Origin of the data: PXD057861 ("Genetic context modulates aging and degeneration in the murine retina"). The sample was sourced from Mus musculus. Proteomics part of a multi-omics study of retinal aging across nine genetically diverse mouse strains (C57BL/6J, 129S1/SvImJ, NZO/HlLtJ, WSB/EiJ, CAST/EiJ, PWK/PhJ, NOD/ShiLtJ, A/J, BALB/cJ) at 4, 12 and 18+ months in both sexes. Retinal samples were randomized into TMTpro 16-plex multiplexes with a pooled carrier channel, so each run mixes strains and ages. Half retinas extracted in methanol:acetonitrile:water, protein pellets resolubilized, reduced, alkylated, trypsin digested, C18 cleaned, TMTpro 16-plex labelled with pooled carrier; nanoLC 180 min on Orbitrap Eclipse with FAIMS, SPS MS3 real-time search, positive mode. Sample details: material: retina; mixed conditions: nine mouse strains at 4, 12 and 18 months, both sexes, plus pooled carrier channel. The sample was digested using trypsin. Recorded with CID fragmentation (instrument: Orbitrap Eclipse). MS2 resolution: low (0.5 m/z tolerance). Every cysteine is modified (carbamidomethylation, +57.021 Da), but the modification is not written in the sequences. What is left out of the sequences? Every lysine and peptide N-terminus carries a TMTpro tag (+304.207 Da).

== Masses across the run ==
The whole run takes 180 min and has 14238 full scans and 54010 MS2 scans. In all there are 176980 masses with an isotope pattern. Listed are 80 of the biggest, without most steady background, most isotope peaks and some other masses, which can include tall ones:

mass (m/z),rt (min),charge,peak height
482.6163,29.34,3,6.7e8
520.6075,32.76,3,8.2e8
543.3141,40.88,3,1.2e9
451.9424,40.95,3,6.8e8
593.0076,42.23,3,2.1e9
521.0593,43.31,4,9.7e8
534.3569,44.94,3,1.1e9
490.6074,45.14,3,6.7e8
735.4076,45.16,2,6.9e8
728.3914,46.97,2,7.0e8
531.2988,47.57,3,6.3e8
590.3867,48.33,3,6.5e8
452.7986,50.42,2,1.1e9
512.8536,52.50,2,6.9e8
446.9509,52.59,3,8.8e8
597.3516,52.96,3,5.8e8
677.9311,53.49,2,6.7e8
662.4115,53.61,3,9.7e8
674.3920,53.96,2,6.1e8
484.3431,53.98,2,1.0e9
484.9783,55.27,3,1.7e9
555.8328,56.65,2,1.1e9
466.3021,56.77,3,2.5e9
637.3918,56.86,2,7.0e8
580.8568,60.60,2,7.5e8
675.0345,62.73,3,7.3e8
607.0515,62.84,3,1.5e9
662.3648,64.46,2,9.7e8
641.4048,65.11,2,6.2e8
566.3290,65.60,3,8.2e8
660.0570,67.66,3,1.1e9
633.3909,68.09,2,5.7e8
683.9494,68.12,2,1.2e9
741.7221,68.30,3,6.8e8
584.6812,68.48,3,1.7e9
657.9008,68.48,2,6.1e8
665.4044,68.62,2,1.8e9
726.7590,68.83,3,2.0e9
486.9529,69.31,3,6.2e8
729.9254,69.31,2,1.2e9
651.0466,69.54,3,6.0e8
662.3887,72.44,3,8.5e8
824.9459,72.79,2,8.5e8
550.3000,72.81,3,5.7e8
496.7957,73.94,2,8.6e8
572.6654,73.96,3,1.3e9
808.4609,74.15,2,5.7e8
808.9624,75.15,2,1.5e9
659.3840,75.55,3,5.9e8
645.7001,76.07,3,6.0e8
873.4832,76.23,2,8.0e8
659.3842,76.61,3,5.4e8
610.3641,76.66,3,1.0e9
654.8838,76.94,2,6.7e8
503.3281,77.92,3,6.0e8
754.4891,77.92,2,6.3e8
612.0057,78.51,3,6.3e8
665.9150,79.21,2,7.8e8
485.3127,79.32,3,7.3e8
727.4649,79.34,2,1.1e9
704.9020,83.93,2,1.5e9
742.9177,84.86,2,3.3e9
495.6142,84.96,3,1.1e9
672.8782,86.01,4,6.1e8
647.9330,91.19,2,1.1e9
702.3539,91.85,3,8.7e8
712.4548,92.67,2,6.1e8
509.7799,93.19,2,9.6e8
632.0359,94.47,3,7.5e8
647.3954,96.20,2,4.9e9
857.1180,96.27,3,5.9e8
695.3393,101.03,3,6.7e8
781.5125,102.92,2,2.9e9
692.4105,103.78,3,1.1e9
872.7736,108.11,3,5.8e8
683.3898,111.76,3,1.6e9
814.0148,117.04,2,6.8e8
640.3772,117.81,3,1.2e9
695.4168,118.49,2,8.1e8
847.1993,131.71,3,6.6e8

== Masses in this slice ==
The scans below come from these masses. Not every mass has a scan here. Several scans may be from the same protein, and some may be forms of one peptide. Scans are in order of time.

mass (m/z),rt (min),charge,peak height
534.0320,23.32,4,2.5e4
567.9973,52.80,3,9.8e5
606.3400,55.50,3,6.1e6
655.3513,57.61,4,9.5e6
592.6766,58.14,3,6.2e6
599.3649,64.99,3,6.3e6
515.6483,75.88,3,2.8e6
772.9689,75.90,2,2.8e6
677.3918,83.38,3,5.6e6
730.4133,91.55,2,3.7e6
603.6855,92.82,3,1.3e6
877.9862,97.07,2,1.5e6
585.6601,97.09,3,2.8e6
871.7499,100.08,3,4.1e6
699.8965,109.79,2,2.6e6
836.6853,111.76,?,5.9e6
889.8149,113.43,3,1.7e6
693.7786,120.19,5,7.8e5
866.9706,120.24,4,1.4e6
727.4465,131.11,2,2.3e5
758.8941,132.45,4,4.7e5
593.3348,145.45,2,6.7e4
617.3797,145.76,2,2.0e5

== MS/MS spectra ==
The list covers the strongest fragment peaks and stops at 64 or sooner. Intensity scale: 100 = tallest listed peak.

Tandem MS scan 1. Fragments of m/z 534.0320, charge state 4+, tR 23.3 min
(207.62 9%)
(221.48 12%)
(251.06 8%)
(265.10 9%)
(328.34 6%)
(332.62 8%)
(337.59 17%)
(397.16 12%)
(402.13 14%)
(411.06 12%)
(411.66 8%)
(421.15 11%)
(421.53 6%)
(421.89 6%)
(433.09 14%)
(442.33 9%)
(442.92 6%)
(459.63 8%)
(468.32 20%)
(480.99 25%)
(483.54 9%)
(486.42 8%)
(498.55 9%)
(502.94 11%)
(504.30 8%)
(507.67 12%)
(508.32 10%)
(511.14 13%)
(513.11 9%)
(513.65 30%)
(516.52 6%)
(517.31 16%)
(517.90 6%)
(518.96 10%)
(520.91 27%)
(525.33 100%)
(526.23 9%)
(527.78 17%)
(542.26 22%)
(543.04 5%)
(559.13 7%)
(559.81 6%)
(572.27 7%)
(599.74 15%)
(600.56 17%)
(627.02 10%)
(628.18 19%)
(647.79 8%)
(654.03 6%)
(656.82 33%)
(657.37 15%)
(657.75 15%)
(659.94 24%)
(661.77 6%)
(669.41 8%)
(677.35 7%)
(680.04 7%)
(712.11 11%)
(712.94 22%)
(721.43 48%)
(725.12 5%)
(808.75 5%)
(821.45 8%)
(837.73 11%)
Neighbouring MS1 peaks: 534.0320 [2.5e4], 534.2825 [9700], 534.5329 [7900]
Call: HSYENDGGQPHKR
Estimated probability: 99%
From: Nuclear cap-binding protein subunit 1 (Ncbp1, Q3UYV9)
Marked peaks: 442.33: b(1) | 468.32: b(5)^2 | 525.33: b(6)^2 | 542.26: y(7)^2 | 599.74: y(8)^2 | 656.82: y(9)^2 | 721.43: y(10)^2 | 821.45: b(4)

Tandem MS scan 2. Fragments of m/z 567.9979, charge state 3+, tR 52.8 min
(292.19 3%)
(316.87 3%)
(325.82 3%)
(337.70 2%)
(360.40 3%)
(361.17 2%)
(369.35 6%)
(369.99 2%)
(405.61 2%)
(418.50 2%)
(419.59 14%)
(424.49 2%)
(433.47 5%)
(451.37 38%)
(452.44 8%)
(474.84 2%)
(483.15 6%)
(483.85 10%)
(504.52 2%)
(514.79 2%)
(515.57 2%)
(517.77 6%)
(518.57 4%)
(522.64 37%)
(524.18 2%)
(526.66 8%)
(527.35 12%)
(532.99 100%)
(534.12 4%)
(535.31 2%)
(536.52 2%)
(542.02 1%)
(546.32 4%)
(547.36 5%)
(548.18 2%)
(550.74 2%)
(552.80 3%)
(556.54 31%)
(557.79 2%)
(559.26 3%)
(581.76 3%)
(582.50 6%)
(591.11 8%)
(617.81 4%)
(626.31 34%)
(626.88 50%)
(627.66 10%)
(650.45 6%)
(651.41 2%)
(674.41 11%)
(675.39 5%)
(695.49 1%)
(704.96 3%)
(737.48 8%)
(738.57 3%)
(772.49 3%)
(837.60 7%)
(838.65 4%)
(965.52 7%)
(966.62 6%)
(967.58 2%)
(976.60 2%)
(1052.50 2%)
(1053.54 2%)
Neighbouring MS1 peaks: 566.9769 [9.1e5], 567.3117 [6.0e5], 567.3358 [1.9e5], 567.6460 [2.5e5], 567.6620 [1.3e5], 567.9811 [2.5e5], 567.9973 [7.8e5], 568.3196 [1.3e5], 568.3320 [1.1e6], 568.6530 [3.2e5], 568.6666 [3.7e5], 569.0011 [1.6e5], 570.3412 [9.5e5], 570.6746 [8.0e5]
Call: LQQYQSQAK
Estimated probability: 99%
From: Vesicle-trafficking protein SEC22b (Sec22b, O08547)
Marked peaks: 325.82: y(3)^2 | 369.35: y(4)^2 | 419.59: b(4)^2 | 451.37: y(1) | 452.44: y(1) M+1 | 514.79: y(6)^2 | 517.77: b(6)-18^2 | 546.32: b(2) | 626.31: b(8)^2 | 650.45: y(3) | 651.41: y(3) M+1 | 674.41: b(3) | 675.39: b(3) M+1 | 737.48: y(4) | 738.57: y(4) M+1 | 837.60: b(4) | 838.65: b(4) M+1 | 965.52: b(5)

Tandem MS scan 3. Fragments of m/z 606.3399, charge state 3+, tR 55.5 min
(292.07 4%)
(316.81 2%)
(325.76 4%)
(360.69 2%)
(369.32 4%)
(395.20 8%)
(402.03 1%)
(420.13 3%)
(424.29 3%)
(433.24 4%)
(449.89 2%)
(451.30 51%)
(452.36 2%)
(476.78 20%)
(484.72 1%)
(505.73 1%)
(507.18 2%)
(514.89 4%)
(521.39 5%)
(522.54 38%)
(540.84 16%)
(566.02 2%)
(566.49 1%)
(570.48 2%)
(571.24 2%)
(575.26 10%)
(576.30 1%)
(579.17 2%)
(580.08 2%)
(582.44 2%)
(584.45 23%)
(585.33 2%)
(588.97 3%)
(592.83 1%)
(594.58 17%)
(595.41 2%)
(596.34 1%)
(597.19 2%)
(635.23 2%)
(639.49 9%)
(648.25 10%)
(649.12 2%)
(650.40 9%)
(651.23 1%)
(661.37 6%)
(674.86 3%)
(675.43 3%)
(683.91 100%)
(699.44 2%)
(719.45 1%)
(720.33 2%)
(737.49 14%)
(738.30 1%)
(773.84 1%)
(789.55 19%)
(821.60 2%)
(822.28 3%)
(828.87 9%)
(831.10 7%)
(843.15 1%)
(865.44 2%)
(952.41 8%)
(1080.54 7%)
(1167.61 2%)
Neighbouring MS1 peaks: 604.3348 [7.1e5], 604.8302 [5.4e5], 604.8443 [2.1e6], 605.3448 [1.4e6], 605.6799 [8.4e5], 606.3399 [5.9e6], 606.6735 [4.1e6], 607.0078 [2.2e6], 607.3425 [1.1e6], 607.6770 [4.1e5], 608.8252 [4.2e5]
Relative to scan 2, this peptide measures about 115.03 Da heavier. The peaks in common include that scan's y(1), y(3), y(3)^2, y(4), y(4)^2 and y(6)^2. Moved by the same mass, divided by the ion's charge: that scan's b(2) to 661.37 (b(3) here), b(3) to 789.55 (b(4) here), b(4) to 952.41 (b(5) here), b(4)^2 to 476.78 (b(5)^2 here), b(5) to 1080.54 (b(6) here).
Call: DLQQYQSQAK
Estimated probability: 99%
From: Vesicle-trafficking protein SEC22b (Sec22b, O08547)
Marked peaks: 325.76: y(3)^2 | 369.32: y(4)^2 | 420.13: b(1) | 424.29: y(5)-18^2 | 451.30: y(1) | 452.36: y(1) M+1 | 476.78: b(5)^2 | 514.89: y(6)^2 | 522.54: y(2) | 540.84: b(6)^2 | 575.26: b(7)-18^2 | 584.45: b(7)^2 | 639.49: b(8)-18^2 | 648.25: b(8)^2 | 650.40: y(3) | 651.23: y(3) M+1 | 661.37: b(3) | 674.86: b(9)-18^2 | 683.91: b(9)^2 | 737.49: y(4) | 738.30: y(4) M+1 | 789.55: b(4) | 865.44: y(5) | 952.41: b(5) | 1080.54: b(6) | 1167.61: b(7)

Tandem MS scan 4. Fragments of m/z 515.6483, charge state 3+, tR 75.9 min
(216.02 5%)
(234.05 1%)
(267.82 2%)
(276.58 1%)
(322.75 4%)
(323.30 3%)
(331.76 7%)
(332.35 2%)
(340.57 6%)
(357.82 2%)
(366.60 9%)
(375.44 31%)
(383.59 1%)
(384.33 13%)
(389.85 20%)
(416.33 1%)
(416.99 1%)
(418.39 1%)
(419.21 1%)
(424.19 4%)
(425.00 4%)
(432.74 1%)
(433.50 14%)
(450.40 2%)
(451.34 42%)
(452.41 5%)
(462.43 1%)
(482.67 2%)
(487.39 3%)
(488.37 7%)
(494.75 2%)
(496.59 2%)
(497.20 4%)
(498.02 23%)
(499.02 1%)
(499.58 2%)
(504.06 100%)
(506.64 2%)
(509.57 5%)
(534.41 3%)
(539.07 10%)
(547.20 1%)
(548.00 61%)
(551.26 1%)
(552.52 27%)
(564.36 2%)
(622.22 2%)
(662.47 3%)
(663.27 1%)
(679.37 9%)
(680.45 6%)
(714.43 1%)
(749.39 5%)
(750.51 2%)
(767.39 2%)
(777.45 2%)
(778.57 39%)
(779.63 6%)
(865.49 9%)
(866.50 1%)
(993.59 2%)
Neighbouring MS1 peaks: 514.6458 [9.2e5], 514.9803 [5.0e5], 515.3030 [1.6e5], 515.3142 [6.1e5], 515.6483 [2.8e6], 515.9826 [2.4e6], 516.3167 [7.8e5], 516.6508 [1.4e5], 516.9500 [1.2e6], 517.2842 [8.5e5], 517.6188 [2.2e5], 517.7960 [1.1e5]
Call: LGFGVSQTK
Estimated probability: 99%
From: N-acetylneuraminate lyase (Npl, Q9DCJ9)
Marked peaks: 375.44: y(4)-18^2 | 384.33: y(4)^2 | 389.85: b(5)^2 | 433.50: b(6)^2 | 451.34: y(1) | 452.41: y(1) M+1 | 488.37: b(7)-18^2 | 534.41: y(2)-18 | 539.07: b(8)-18^2 | 548.00: b(8)^2 | 552.52: y(2) | 662.47: y(3)-18 | 679.37: b(4) | 778.57: b(5) | 779.63: b(5) M+1 | 865.49: b(6) | 993.59: b(7)

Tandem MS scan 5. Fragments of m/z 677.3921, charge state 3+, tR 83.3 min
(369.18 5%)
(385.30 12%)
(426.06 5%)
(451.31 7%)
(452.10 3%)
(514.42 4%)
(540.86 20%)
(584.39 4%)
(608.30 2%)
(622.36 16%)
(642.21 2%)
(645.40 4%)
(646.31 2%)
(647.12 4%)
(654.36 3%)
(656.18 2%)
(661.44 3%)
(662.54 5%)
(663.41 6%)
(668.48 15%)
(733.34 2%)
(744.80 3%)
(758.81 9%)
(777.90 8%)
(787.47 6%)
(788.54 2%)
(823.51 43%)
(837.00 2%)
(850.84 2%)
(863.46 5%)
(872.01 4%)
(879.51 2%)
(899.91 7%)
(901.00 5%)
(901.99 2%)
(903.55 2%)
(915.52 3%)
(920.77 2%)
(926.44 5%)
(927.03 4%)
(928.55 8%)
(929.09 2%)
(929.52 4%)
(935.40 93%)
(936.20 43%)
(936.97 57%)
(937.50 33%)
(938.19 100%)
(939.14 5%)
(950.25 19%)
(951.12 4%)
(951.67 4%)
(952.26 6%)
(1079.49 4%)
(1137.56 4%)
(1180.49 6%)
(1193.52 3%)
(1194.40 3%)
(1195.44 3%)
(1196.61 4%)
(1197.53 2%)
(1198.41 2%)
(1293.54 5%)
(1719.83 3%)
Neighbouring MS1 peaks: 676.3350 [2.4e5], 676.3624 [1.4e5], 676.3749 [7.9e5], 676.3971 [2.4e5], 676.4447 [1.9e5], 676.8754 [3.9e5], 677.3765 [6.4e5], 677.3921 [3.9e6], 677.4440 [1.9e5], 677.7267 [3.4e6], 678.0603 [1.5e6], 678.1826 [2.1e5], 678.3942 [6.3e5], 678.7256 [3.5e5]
Call: KITEYLCEPLR
Estimated probability: 99%
From: AP-2 complex subunit beta (Ap2b1, Q9DBG3) (or a close relative)
Marked peaks: 385.30: y(3) | 514.42: y(4) | 622.36: b(5)^2 | 758.81: b(7)^2 | 787.47: y(6) | 788.54: y(6) M+1 | 823.51: b(8)^2 | 872.01: b(9)^2 | 928.55: b(10)^2 | 950.25: y(7) | 951.12: y(7) M+1 | 951.67: b(3) | 1079.49: y(8) | 1180.49: y(9) | 1293.54: y(10)

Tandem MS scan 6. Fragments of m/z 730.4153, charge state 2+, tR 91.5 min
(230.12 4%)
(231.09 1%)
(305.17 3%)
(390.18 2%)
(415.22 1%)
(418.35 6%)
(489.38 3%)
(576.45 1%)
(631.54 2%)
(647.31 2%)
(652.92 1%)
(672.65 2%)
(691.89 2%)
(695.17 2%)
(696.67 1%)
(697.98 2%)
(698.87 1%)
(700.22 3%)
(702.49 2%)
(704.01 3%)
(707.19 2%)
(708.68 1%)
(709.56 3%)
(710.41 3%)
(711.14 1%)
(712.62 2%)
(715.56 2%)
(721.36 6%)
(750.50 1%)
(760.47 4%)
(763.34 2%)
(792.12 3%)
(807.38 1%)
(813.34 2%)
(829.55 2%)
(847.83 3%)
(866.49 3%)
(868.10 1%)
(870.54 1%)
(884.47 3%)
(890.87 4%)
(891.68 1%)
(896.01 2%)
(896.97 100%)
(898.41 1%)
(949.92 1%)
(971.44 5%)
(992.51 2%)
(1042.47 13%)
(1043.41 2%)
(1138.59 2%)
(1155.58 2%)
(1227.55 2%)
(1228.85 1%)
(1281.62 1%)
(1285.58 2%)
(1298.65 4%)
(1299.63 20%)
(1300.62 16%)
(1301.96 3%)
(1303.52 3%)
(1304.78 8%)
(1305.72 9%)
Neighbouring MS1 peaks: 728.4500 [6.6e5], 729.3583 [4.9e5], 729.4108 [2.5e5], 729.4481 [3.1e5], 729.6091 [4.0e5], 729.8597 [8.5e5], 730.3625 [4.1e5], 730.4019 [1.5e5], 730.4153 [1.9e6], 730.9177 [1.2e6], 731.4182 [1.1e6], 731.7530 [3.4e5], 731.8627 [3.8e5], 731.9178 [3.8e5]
Call: LASALSYQFR
Estimated probability: 99%
From: N-acetylneuraminate lyase (Npl, Q9DCJ9)
Marked peaks: 305.17: y(2)-17 | 418.35: b(1) | 489.38: b(2) | 700.22: y(5) | 721.36: prec-18^2 | 760.47: b(5) | 829.55: b(6)-18 | 866.49: y(7)-18 | 884.47: y(7) | 971.44: y(8) | 992.51: b(7)-18 | 1042.47: y(9) | 1043.41: y(9) M+1 | 1138.59: b(8)

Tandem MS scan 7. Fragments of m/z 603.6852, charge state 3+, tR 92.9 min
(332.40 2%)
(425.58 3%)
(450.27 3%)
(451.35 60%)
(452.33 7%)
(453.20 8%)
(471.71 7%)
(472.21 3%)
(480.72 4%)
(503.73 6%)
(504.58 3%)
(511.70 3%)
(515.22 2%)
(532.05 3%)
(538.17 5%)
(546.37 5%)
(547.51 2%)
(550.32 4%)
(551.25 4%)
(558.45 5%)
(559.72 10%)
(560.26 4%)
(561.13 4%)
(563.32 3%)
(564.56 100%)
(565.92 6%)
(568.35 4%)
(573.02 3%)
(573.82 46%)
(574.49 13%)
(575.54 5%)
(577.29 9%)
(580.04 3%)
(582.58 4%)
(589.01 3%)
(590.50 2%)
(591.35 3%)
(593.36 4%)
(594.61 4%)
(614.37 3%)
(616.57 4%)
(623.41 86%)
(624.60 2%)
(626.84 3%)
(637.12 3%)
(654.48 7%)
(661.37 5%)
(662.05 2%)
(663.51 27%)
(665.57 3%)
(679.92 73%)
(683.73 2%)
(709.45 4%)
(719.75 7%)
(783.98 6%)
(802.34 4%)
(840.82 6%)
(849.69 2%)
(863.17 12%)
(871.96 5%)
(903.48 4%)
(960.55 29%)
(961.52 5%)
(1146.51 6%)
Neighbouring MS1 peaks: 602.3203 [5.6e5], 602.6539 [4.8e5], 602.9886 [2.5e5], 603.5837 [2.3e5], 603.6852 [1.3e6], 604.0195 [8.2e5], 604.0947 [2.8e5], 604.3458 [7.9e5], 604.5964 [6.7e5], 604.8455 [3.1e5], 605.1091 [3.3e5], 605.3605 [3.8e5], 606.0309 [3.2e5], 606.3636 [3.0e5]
Call: GPVDETGWVIK
Estimated probability: 99%
From: Cone cGMP-specific 3',5'-cyclic phosphodiesterase subunit alpha' (Pde6c, Q91ZQ1)
Marked peaks: 451.35: y(1) | 558.45: b(3) | 559.72: y(7)-18^2 | 564.56: y(2) | 573.82: b(8)^2 | 623.41: b(9)^2 | 663.51: y(3) | 679.92: b(10)^2 | 849.69: y(4) | 903.48: b(6) | 960.55: b(7) | 961.52: b(7) M+1 | 1146.51: b(8)

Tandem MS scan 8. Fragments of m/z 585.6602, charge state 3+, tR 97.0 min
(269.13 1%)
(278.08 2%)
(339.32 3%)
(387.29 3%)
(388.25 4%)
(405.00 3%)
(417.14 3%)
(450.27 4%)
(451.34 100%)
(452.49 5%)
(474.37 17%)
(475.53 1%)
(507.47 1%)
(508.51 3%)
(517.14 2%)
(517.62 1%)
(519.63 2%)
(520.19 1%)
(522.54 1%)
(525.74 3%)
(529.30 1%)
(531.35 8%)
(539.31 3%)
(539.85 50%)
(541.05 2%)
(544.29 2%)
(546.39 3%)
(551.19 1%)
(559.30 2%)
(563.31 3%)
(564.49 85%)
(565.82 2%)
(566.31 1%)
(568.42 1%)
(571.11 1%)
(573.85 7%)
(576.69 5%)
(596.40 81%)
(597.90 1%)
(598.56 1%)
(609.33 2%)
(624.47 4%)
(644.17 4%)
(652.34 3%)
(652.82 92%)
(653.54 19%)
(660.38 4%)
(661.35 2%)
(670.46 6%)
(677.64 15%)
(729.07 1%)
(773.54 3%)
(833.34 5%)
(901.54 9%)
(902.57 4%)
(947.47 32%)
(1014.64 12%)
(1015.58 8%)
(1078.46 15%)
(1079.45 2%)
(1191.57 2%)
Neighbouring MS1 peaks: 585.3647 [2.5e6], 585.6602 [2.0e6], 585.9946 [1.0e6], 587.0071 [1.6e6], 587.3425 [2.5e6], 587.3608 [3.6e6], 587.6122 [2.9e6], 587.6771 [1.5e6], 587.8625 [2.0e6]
Call: SDYYNMLLK
Estimated probability: 99%
From: AP-2 complex subunit beta (Ap2b1, Q9DBG3)
Marked peaks: 339.32: y(3)^2 | 405.00: y(4)^2 | 417.14: b(4)^2 | 451.34: y(1) | 452.49: y(1) M+1 | 474.37: b(5)^2 | 539.85: b(6)^2 | 546.39: y(2)-18 | 564.49: y(2) | 596.40: b(7)^2 | 652.34: b(3)-18 | 652.82: b(8)^2 | 670.46: b(3) | 677.64: y(3) | 833.34: b(4) | 947.47: b(5) | 1078.46: b(6) | 1079.45: b(6) M+1 | 1191.57: b(7)

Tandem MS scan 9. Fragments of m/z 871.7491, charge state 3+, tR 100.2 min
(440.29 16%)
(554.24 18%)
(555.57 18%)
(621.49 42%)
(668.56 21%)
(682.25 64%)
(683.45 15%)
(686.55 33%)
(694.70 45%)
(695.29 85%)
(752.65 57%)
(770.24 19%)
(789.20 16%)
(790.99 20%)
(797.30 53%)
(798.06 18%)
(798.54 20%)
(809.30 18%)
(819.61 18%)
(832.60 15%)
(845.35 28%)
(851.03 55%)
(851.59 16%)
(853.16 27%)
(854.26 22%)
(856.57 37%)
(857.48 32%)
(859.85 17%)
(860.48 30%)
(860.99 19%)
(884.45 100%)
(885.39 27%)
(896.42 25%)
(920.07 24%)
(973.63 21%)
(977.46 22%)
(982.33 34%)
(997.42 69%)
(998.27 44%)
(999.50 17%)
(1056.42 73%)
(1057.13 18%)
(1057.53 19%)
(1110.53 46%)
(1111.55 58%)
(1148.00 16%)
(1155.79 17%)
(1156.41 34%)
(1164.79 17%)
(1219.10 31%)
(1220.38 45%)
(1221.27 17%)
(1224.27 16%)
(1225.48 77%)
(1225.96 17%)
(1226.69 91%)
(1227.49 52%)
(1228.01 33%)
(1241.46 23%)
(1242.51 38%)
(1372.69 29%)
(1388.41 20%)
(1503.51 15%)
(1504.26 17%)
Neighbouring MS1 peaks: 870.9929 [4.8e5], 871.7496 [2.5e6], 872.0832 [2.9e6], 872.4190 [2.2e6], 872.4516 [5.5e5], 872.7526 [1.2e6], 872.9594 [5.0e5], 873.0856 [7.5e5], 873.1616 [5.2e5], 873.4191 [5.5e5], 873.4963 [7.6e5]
Call: FTDTDLLDFGQCVDQNHQR
Estimated probability: 99%
From: N-acetylneuraminate lyase (Npl, Q9DCJ9)
Marked peaks: 440.29: y(3) | 554.24: y(4) | 621.49: y(10)^2 | 682.25: y(5) | 683.45: y(5) M+1 | 695.29: y(11)^2 | 752.65: y(12)^2 | 797.30: y(6) | 809.30: y(13)^2 | 859.85: b(12)^2 | 884.45: b(5) | 885.39: b(5) M+1 | 896.42: y(7) | 973.63: y(16)^2 | 997.42: b(6) | 998.27: b(6) M+1 | 1056.42: y(8) | 1110.53: b(7) | 1156.41: b(17)^2 | 1220.38: b(18)^2 | 1225.48: b(8) | 1241.46: y(10) | 1372.69: b(9) | 1388.41: y(11) | 1503.51: y(12)

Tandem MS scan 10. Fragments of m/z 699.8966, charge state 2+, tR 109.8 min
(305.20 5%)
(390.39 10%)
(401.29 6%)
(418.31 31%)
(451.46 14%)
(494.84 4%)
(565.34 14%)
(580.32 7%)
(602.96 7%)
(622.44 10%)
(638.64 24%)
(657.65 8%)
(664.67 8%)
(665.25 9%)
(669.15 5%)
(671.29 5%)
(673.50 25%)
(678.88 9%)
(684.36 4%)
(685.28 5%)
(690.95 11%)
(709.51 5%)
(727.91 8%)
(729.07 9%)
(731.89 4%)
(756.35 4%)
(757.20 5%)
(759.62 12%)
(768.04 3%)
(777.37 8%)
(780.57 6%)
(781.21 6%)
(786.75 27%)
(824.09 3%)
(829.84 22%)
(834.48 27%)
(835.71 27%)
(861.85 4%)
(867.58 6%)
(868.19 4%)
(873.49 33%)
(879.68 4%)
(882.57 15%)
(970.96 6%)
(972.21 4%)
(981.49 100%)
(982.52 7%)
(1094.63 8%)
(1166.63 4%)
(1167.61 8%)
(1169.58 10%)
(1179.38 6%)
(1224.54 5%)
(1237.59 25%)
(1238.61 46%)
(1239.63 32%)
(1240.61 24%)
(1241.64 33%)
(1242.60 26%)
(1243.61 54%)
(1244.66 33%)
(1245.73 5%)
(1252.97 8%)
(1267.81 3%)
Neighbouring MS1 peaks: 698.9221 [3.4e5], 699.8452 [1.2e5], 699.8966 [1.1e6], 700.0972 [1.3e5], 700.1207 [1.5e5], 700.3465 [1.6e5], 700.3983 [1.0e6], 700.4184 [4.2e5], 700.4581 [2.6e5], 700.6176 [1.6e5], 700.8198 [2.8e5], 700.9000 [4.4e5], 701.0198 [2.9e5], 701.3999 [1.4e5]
Call: LFGPYVWGR
Estimated probability: 99%
From: Aminopeptidase B (Rnpep, Q8VCT3)
Marked peaks: 390.39: a(1) | 401.29: y(3)-17 | 418.31: b(1) or y(3) | 565.34: b(2) | 622.44: b(3) | 690.95: prec-18^2 | 777.37: y(6) | 834.48: y(7) | 882.57: b(5) | 981.49: y(8) | 982.52: y(8) M+1 | 1167.61: b(7)

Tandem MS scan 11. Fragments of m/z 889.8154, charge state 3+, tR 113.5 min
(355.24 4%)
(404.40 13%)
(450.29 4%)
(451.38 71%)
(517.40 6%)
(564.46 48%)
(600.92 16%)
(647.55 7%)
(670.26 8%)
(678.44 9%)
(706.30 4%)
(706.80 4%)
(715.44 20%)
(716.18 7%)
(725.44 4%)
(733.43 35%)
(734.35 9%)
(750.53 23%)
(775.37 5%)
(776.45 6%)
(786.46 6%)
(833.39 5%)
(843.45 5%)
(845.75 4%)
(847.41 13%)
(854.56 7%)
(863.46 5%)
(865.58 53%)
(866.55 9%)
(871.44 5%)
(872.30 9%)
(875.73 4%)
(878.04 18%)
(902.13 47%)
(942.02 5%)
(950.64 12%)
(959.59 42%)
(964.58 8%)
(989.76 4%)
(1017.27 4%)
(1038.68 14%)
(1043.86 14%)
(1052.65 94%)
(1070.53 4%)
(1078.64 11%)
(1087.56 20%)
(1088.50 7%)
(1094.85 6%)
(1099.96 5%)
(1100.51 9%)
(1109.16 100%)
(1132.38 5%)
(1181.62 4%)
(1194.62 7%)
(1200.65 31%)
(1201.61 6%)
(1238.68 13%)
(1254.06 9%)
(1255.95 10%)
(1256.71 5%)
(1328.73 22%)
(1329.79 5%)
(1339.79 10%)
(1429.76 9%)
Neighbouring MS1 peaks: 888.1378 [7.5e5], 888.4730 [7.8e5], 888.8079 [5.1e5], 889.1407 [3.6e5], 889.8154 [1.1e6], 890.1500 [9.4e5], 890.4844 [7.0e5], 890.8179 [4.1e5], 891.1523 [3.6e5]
Call: VITDPEQLQTCNVDWLK
Estimated probability: 99%
From: D-2-hydroxyglutarate dehydrogenase, mitochondrial (D2hgdh, Q8CIM3)
Marked peaks: 404.40: b(1) | 451.38: y(1) | 517.40: b(2) | 564.46: y(2) | 600.92: b(8)^2 | 715.44: b(10)^2 or b(4)-18 | 725.44: y(9)-18^2 | 733.43: b(4) | 750.53: y(3) | 786.46: b(11)-18^2 | 843.45: b(12)-18^2 | 865.58: y(4) | 866.55: y(4) M+1 | 902.13: b(13)^2 | 950.64: b(14)-18^2 | 959.59: b(6) or b(14)^2 | 964.58: y(5) | 1052.65: b(15)^2 | 1070.53: b(7)-17 | 1078.64: y(6) | 1087.56: b(7) | 1088.50: b(7) M+1 | 1109.16: b(16)^2 | 1200.65: b(8) | 1201.61: b(8) M+1 | 1238.68: y(7) | 1328.73: b(9) | 1329.79: b(9) M+1 | 1339.79: y(8) | 1429.76: b(10)

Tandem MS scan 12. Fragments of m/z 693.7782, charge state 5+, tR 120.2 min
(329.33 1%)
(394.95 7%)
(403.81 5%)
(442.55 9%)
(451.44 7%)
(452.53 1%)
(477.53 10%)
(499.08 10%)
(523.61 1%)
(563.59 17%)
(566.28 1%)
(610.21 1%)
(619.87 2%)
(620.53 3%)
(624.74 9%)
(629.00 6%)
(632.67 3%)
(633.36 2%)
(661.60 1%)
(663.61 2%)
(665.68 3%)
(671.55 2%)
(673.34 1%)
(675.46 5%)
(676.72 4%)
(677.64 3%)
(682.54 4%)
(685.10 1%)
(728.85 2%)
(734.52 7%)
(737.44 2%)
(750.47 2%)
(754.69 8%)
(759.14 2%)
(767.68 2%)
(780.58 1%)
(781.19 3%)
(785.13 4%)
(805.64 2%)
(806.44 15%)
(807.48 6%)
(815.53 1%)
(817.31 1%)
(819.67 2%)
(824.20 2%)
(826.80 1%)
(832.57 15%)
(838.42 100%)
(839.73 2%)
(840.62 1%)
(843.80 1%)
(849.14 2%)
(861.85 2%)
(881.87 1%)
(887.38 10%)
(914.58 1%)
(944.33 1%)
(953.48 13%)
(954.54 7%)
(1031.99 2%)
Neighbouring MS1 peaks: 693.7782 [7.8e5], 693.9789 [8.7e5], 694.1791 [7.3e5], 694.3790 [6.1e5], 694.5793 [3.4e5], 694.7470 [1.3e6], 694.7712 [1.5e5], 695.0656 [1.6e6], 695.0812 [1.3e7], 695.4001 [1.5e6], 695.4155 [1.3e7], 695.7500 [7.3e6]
Call: DVSSLFPDVVNCMQTDNLELKK
Estimated probability: 99%
From: AP-2 complex subunit beta (Ap2b1, Q9DBG3)
Marked peaks: 442.55: y(2)^2 | 451.44: y(1) | 452.53: y(1) M+1 | 477.53: b(6)^2 | 499.08: y(3)^2 | 563.59: y(4)^2 | 619.87: y(5)^2 | 675.46: b(4)-18 | 785.13: y(8)^2 | 806.44: b(5) | 807.48: b(5) M+1 | 819.67: b(12)^2 | 838.42: y(16)^3 | 849.14: y(9)^2 | 887.38: y(17)^3 | 953.48: b(6) | 954.54: b(6) M+1

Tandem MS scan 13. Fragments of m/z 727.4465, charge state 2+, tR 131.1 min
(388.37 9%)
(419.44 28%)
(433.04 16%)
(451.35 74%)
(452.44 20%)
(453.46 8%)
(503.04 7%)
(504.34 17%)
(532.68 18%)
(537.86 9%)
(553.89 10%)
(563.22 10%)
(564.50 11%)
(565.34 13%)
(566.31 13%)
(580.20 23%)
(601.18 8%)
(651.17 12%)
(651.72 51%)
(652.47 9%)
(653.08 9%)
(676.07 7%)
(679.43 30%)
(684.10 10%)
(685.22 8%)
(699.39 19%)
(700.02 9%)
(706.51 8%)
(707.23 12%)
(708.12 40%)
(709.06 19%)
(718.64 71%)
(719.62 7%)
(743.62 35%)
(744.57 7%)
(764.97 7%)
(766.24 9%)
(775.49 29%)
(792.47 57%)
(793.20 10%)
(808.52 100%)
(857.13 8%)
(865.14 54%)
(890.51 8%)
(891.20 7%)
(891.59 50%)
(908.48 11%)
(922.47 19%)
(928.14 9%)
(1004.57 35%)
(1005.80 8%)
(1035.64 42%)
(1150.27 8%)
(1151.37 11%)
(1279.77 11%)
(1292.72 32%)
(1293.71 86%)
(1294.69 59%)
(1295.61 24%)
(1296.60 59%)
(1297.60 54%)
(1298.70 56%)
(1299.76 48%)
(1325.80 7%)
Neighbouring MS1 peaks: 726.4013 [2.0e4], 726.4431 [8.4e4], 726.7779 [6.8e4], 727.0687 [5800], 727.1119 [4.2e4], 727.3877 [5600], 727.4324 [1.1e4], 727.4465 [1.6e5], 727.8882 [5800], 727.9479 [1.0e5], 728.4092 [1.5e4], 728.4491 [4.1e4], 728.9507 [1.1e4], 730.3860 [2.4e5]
Call: NLFLVIFQR
Estimated probability: 99%
From: Nuclear cap-binding protein subunit 1 (Ncbp1, Q3UYV9)
Marked peaks: 388.37: y(6)^2 | 504.34: a(2) | 563.22: y(4) | 679.43: b(3) | 718.64: prec-18^2 | 775.49: y(6) | 792.47: b(4) | 891.59: b(5) | 922.47: y(7) | 1004.57: b(6) | 1035.64: y(8) | 1279.77: b(8)

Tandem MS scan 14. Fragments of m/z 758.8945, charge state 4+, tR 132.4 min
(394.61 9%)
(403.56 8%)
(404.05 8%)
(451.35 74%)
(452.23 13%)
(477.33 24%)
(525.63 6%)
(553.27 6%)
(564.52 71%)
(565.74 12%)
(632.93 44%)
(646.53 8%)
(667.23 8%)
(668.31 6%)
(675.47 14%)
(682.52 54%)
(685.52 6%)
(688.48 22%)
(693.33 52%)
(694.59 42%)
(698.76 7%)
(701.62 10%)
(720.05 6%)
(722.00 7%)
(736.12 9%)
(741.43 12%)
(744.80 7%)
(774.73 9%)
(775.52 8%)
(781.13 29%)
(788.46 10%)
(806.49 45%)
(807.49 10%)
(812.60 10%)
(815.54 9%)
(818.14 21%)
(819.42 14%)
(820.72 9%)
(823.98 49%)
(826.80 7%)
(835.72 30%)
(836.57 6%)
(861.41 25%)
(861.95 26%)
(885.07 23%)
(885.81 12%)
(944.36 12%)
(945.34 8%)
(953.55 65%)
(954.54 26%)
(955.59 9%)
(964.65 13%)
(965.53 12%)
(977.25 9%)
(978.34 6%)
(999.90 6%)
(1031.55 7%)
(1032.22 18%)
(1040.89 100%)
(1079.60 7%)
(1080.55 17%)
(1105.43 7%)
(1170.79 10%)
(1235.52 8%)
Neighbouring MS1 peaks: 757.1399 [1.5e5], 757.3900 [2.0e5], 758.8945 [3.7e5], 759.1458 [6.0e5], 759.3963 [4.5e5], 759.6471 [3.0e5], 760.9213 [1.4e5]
Relative to scan 12, this peptide measures about 432.31 Da lighter. The peaks in common include scan 12's b(6), b(12)^2 and y(1).
Call: DVSSLFPDVVNCMQTDNLELK
Estimated probability: 99%
From: AP-2 complex subunit beta (Ap2b1, Q9DBG3)
Marked peaks: 451.35: y(1) | 452.23: y(1) M+1 | 564.52: y(2) | 632.93: y(8)^2 or b(9)^2 | 675.47: y(3)-18 or b(4)-18 | 682.52: b(10)^2 | 693.33: y(3) or b(4) | 788.46: b(5)-18 or y(4)-18 | 806.49: y(4) or b(5) | 819.42: b(12)^2 | 835.72: y(11)^2 | 885.07: y(12)^2 or b(13)^2 | 953.55: b(6) | 954.54: b(6) M+1 | 1031.55: y(15)-18^2 | 1040.89: y(15)^2 | 1170.79: y(17)^2 or b(18)^2

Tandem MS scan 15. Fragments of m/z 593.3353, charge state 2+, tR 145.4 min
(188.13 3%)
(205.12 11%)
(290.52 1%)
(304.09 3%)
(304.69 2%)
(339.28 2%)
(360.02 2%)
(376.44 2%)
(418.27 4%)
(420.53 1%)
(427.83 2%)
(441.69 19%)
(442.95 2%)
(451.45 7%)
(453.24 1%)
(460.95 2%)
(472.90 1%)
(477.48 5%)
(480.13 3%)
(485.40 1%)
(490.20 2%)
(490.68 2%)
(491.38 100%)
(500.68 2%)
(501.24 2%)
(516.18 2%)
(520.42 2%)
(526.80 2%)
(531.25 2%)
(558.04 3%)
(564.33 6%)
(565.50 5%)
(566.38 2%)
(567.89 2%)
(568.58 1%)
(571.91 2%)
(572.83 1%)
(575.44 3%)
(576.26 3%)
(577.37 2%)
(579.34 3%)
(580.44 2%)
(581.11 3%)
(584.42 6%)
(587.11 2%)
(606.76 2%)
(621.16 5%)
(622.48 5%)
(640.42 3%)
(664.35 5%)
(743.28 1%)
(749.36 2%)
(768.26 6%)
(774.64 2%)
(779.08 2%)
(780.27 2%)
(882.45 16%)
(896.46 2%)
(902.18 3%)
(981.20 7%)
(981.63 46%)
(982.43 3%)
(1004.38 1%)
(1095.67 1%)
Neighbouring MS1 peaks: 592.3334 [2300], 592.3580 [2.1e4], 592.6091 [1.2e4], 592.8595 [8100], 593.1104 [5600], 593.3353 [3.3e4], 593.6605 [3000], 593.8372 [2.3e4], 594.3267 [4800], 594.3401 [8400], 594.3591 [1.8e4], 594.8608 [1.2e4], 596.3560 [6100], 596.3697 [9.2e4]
Compared with scan 10, the neutral mass is about 213.12 Da lighter. Recurring here: that scan's b(3) and b(5). Shifted by that mass: that scan's y(6) to 564.33 (y(4) here), y(7) to 621.16 (y(5) here), y(8) to 768.26 (y(6) here).
Call: LFGPYVW
Estimated probability: 98%
From: Aminopeptidase B (Rnpep, Q8VCT3)
Marked peaks: 205.12: y(1) | 304.09: y(2) | 418.27: b(1) | 564.33: y(4) | 584.42: prec-18^2 | 621.16: y(5) | 622.48: b(3) | 768.26: y(6) | 882.45: b(5) | 981.63: b(6) | 982.43: b(6) M+1

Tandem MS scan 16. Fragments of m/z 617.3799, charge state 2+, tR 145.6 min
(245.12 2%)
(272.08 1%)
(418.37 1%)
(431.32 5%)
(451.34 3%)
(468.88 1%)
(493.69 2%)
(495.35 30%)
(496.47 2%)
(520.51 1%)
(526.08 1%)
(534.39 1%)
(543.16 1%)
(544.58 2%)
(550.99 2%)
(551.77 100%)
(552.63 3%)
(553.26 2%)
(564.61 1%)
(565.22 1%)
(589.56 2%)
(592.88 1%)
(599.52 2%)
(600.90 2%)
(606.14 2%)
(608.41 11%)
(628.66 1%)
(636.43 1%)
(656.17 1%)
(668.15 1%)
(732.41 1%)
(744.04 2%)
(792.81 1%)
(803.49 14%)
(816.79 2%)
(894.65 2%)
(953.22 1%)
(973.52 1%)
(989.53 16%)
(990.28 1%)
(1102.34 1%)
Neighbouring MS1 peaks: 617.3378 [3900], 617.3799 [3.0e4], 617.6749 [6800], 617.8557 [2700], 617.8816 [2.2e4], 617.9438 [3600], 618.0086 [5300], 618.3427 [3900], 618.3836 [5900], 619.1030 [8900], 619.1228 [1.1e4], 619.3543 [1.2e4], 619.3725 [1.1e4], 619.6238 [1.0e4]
Call: LTNGIWIL
Estimated probability: 99%
From: AP-2 complex subunit beta (Ap2b1, Q9DBG3)
Marked peaks: 245.12: y(2) | 431.32: y(3) | 608.41: prec-18^2 | 803.49: b(5) | 989.53: b(6)

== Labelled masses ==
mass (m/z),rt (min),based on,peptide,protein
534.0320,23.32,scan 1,HSYENDGGQPHKR,Ncbp1
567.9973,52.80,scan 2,LQQYQSQAK,Sec22b
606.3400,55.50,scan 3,DLQQYQSQAK,Sec22b
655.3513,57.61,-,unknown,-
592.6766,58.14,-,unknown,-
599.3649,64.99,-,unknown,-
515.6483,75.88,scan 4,LGFGVSQTK,Npl
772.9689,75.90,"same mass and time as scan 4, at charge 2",LGFGVSQTK,Npl
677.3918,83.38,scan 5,KITEYLCEPLR,Ap2b1 (or a close relative)
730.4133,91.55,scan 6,LASALSYQFR,Npl
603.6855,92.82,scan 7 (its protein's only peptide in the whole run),GPVDETGWVIK,Pde6c (rests on one peptide)
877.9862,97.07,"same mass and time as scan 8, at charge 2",SDYYNMLLK,Ap2b1
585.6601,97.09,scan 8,SDYYNMLLK,Ap2b1
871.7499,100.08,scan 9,FTDTDLLDFGQCVDQNHQR,Npl
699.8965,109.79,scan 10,LFGPYVWGR,Rnpep
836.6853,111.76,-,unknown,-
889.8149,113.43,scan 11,VITDPEQLQTCNVDWLK,D2hgdh
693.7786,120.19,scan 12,DVSSLFPDVVNCMQTDNLELKK,Ap2b1
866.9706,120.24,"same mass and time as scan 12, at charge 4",DVSSLFPDVVNCMQTDNLELKK,Ap2b1
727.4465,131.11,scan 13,NLFLVIFQR,Ncbp1
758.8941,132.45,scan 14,DVSSLFPDVVNCMQTDNLELK,Ap2b1
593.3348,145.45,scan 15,LFGPYVW,Rnpep
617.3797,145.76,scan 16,LTNGIWIL,Ap2b1

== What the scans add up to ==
- Scans 1 and 13: 2 peptides of Nuclear cap-binding protein subunit 1 (Ncbp1, Q3UYV9). These scans cover residues 6-18 and 708-716 of its 790 residues.
- Scans 2 and 3: 2 peptides of Vesicle-trafficking protein SEC22b (Sec22b, O08547). These scans cover residues 29-38 of its 215 residues.
- Scans 4, 6 and 9: 3 peptides of N-acetylneuraminate lyase (Npl, Q9DCJ9). These scans cover residues 174-192, 239-248 and 259-267 of its 320 residues.
- Scans 5, 8, 12, 14 and 16: 5 peptides of AP-2 complex subunit beta (Ap2b1, Q9DBG3). These scans cover residues 46-67, 117-127, 274-282 and 893-900 of its 937 residues. 1 of the peptides could also come from a close relative.
- Scans 10 and 15: 2 peptides of Aminopeptidase B (Rnpep, Q8VCT3). These scans cover residues 277-285 of its 650 residues.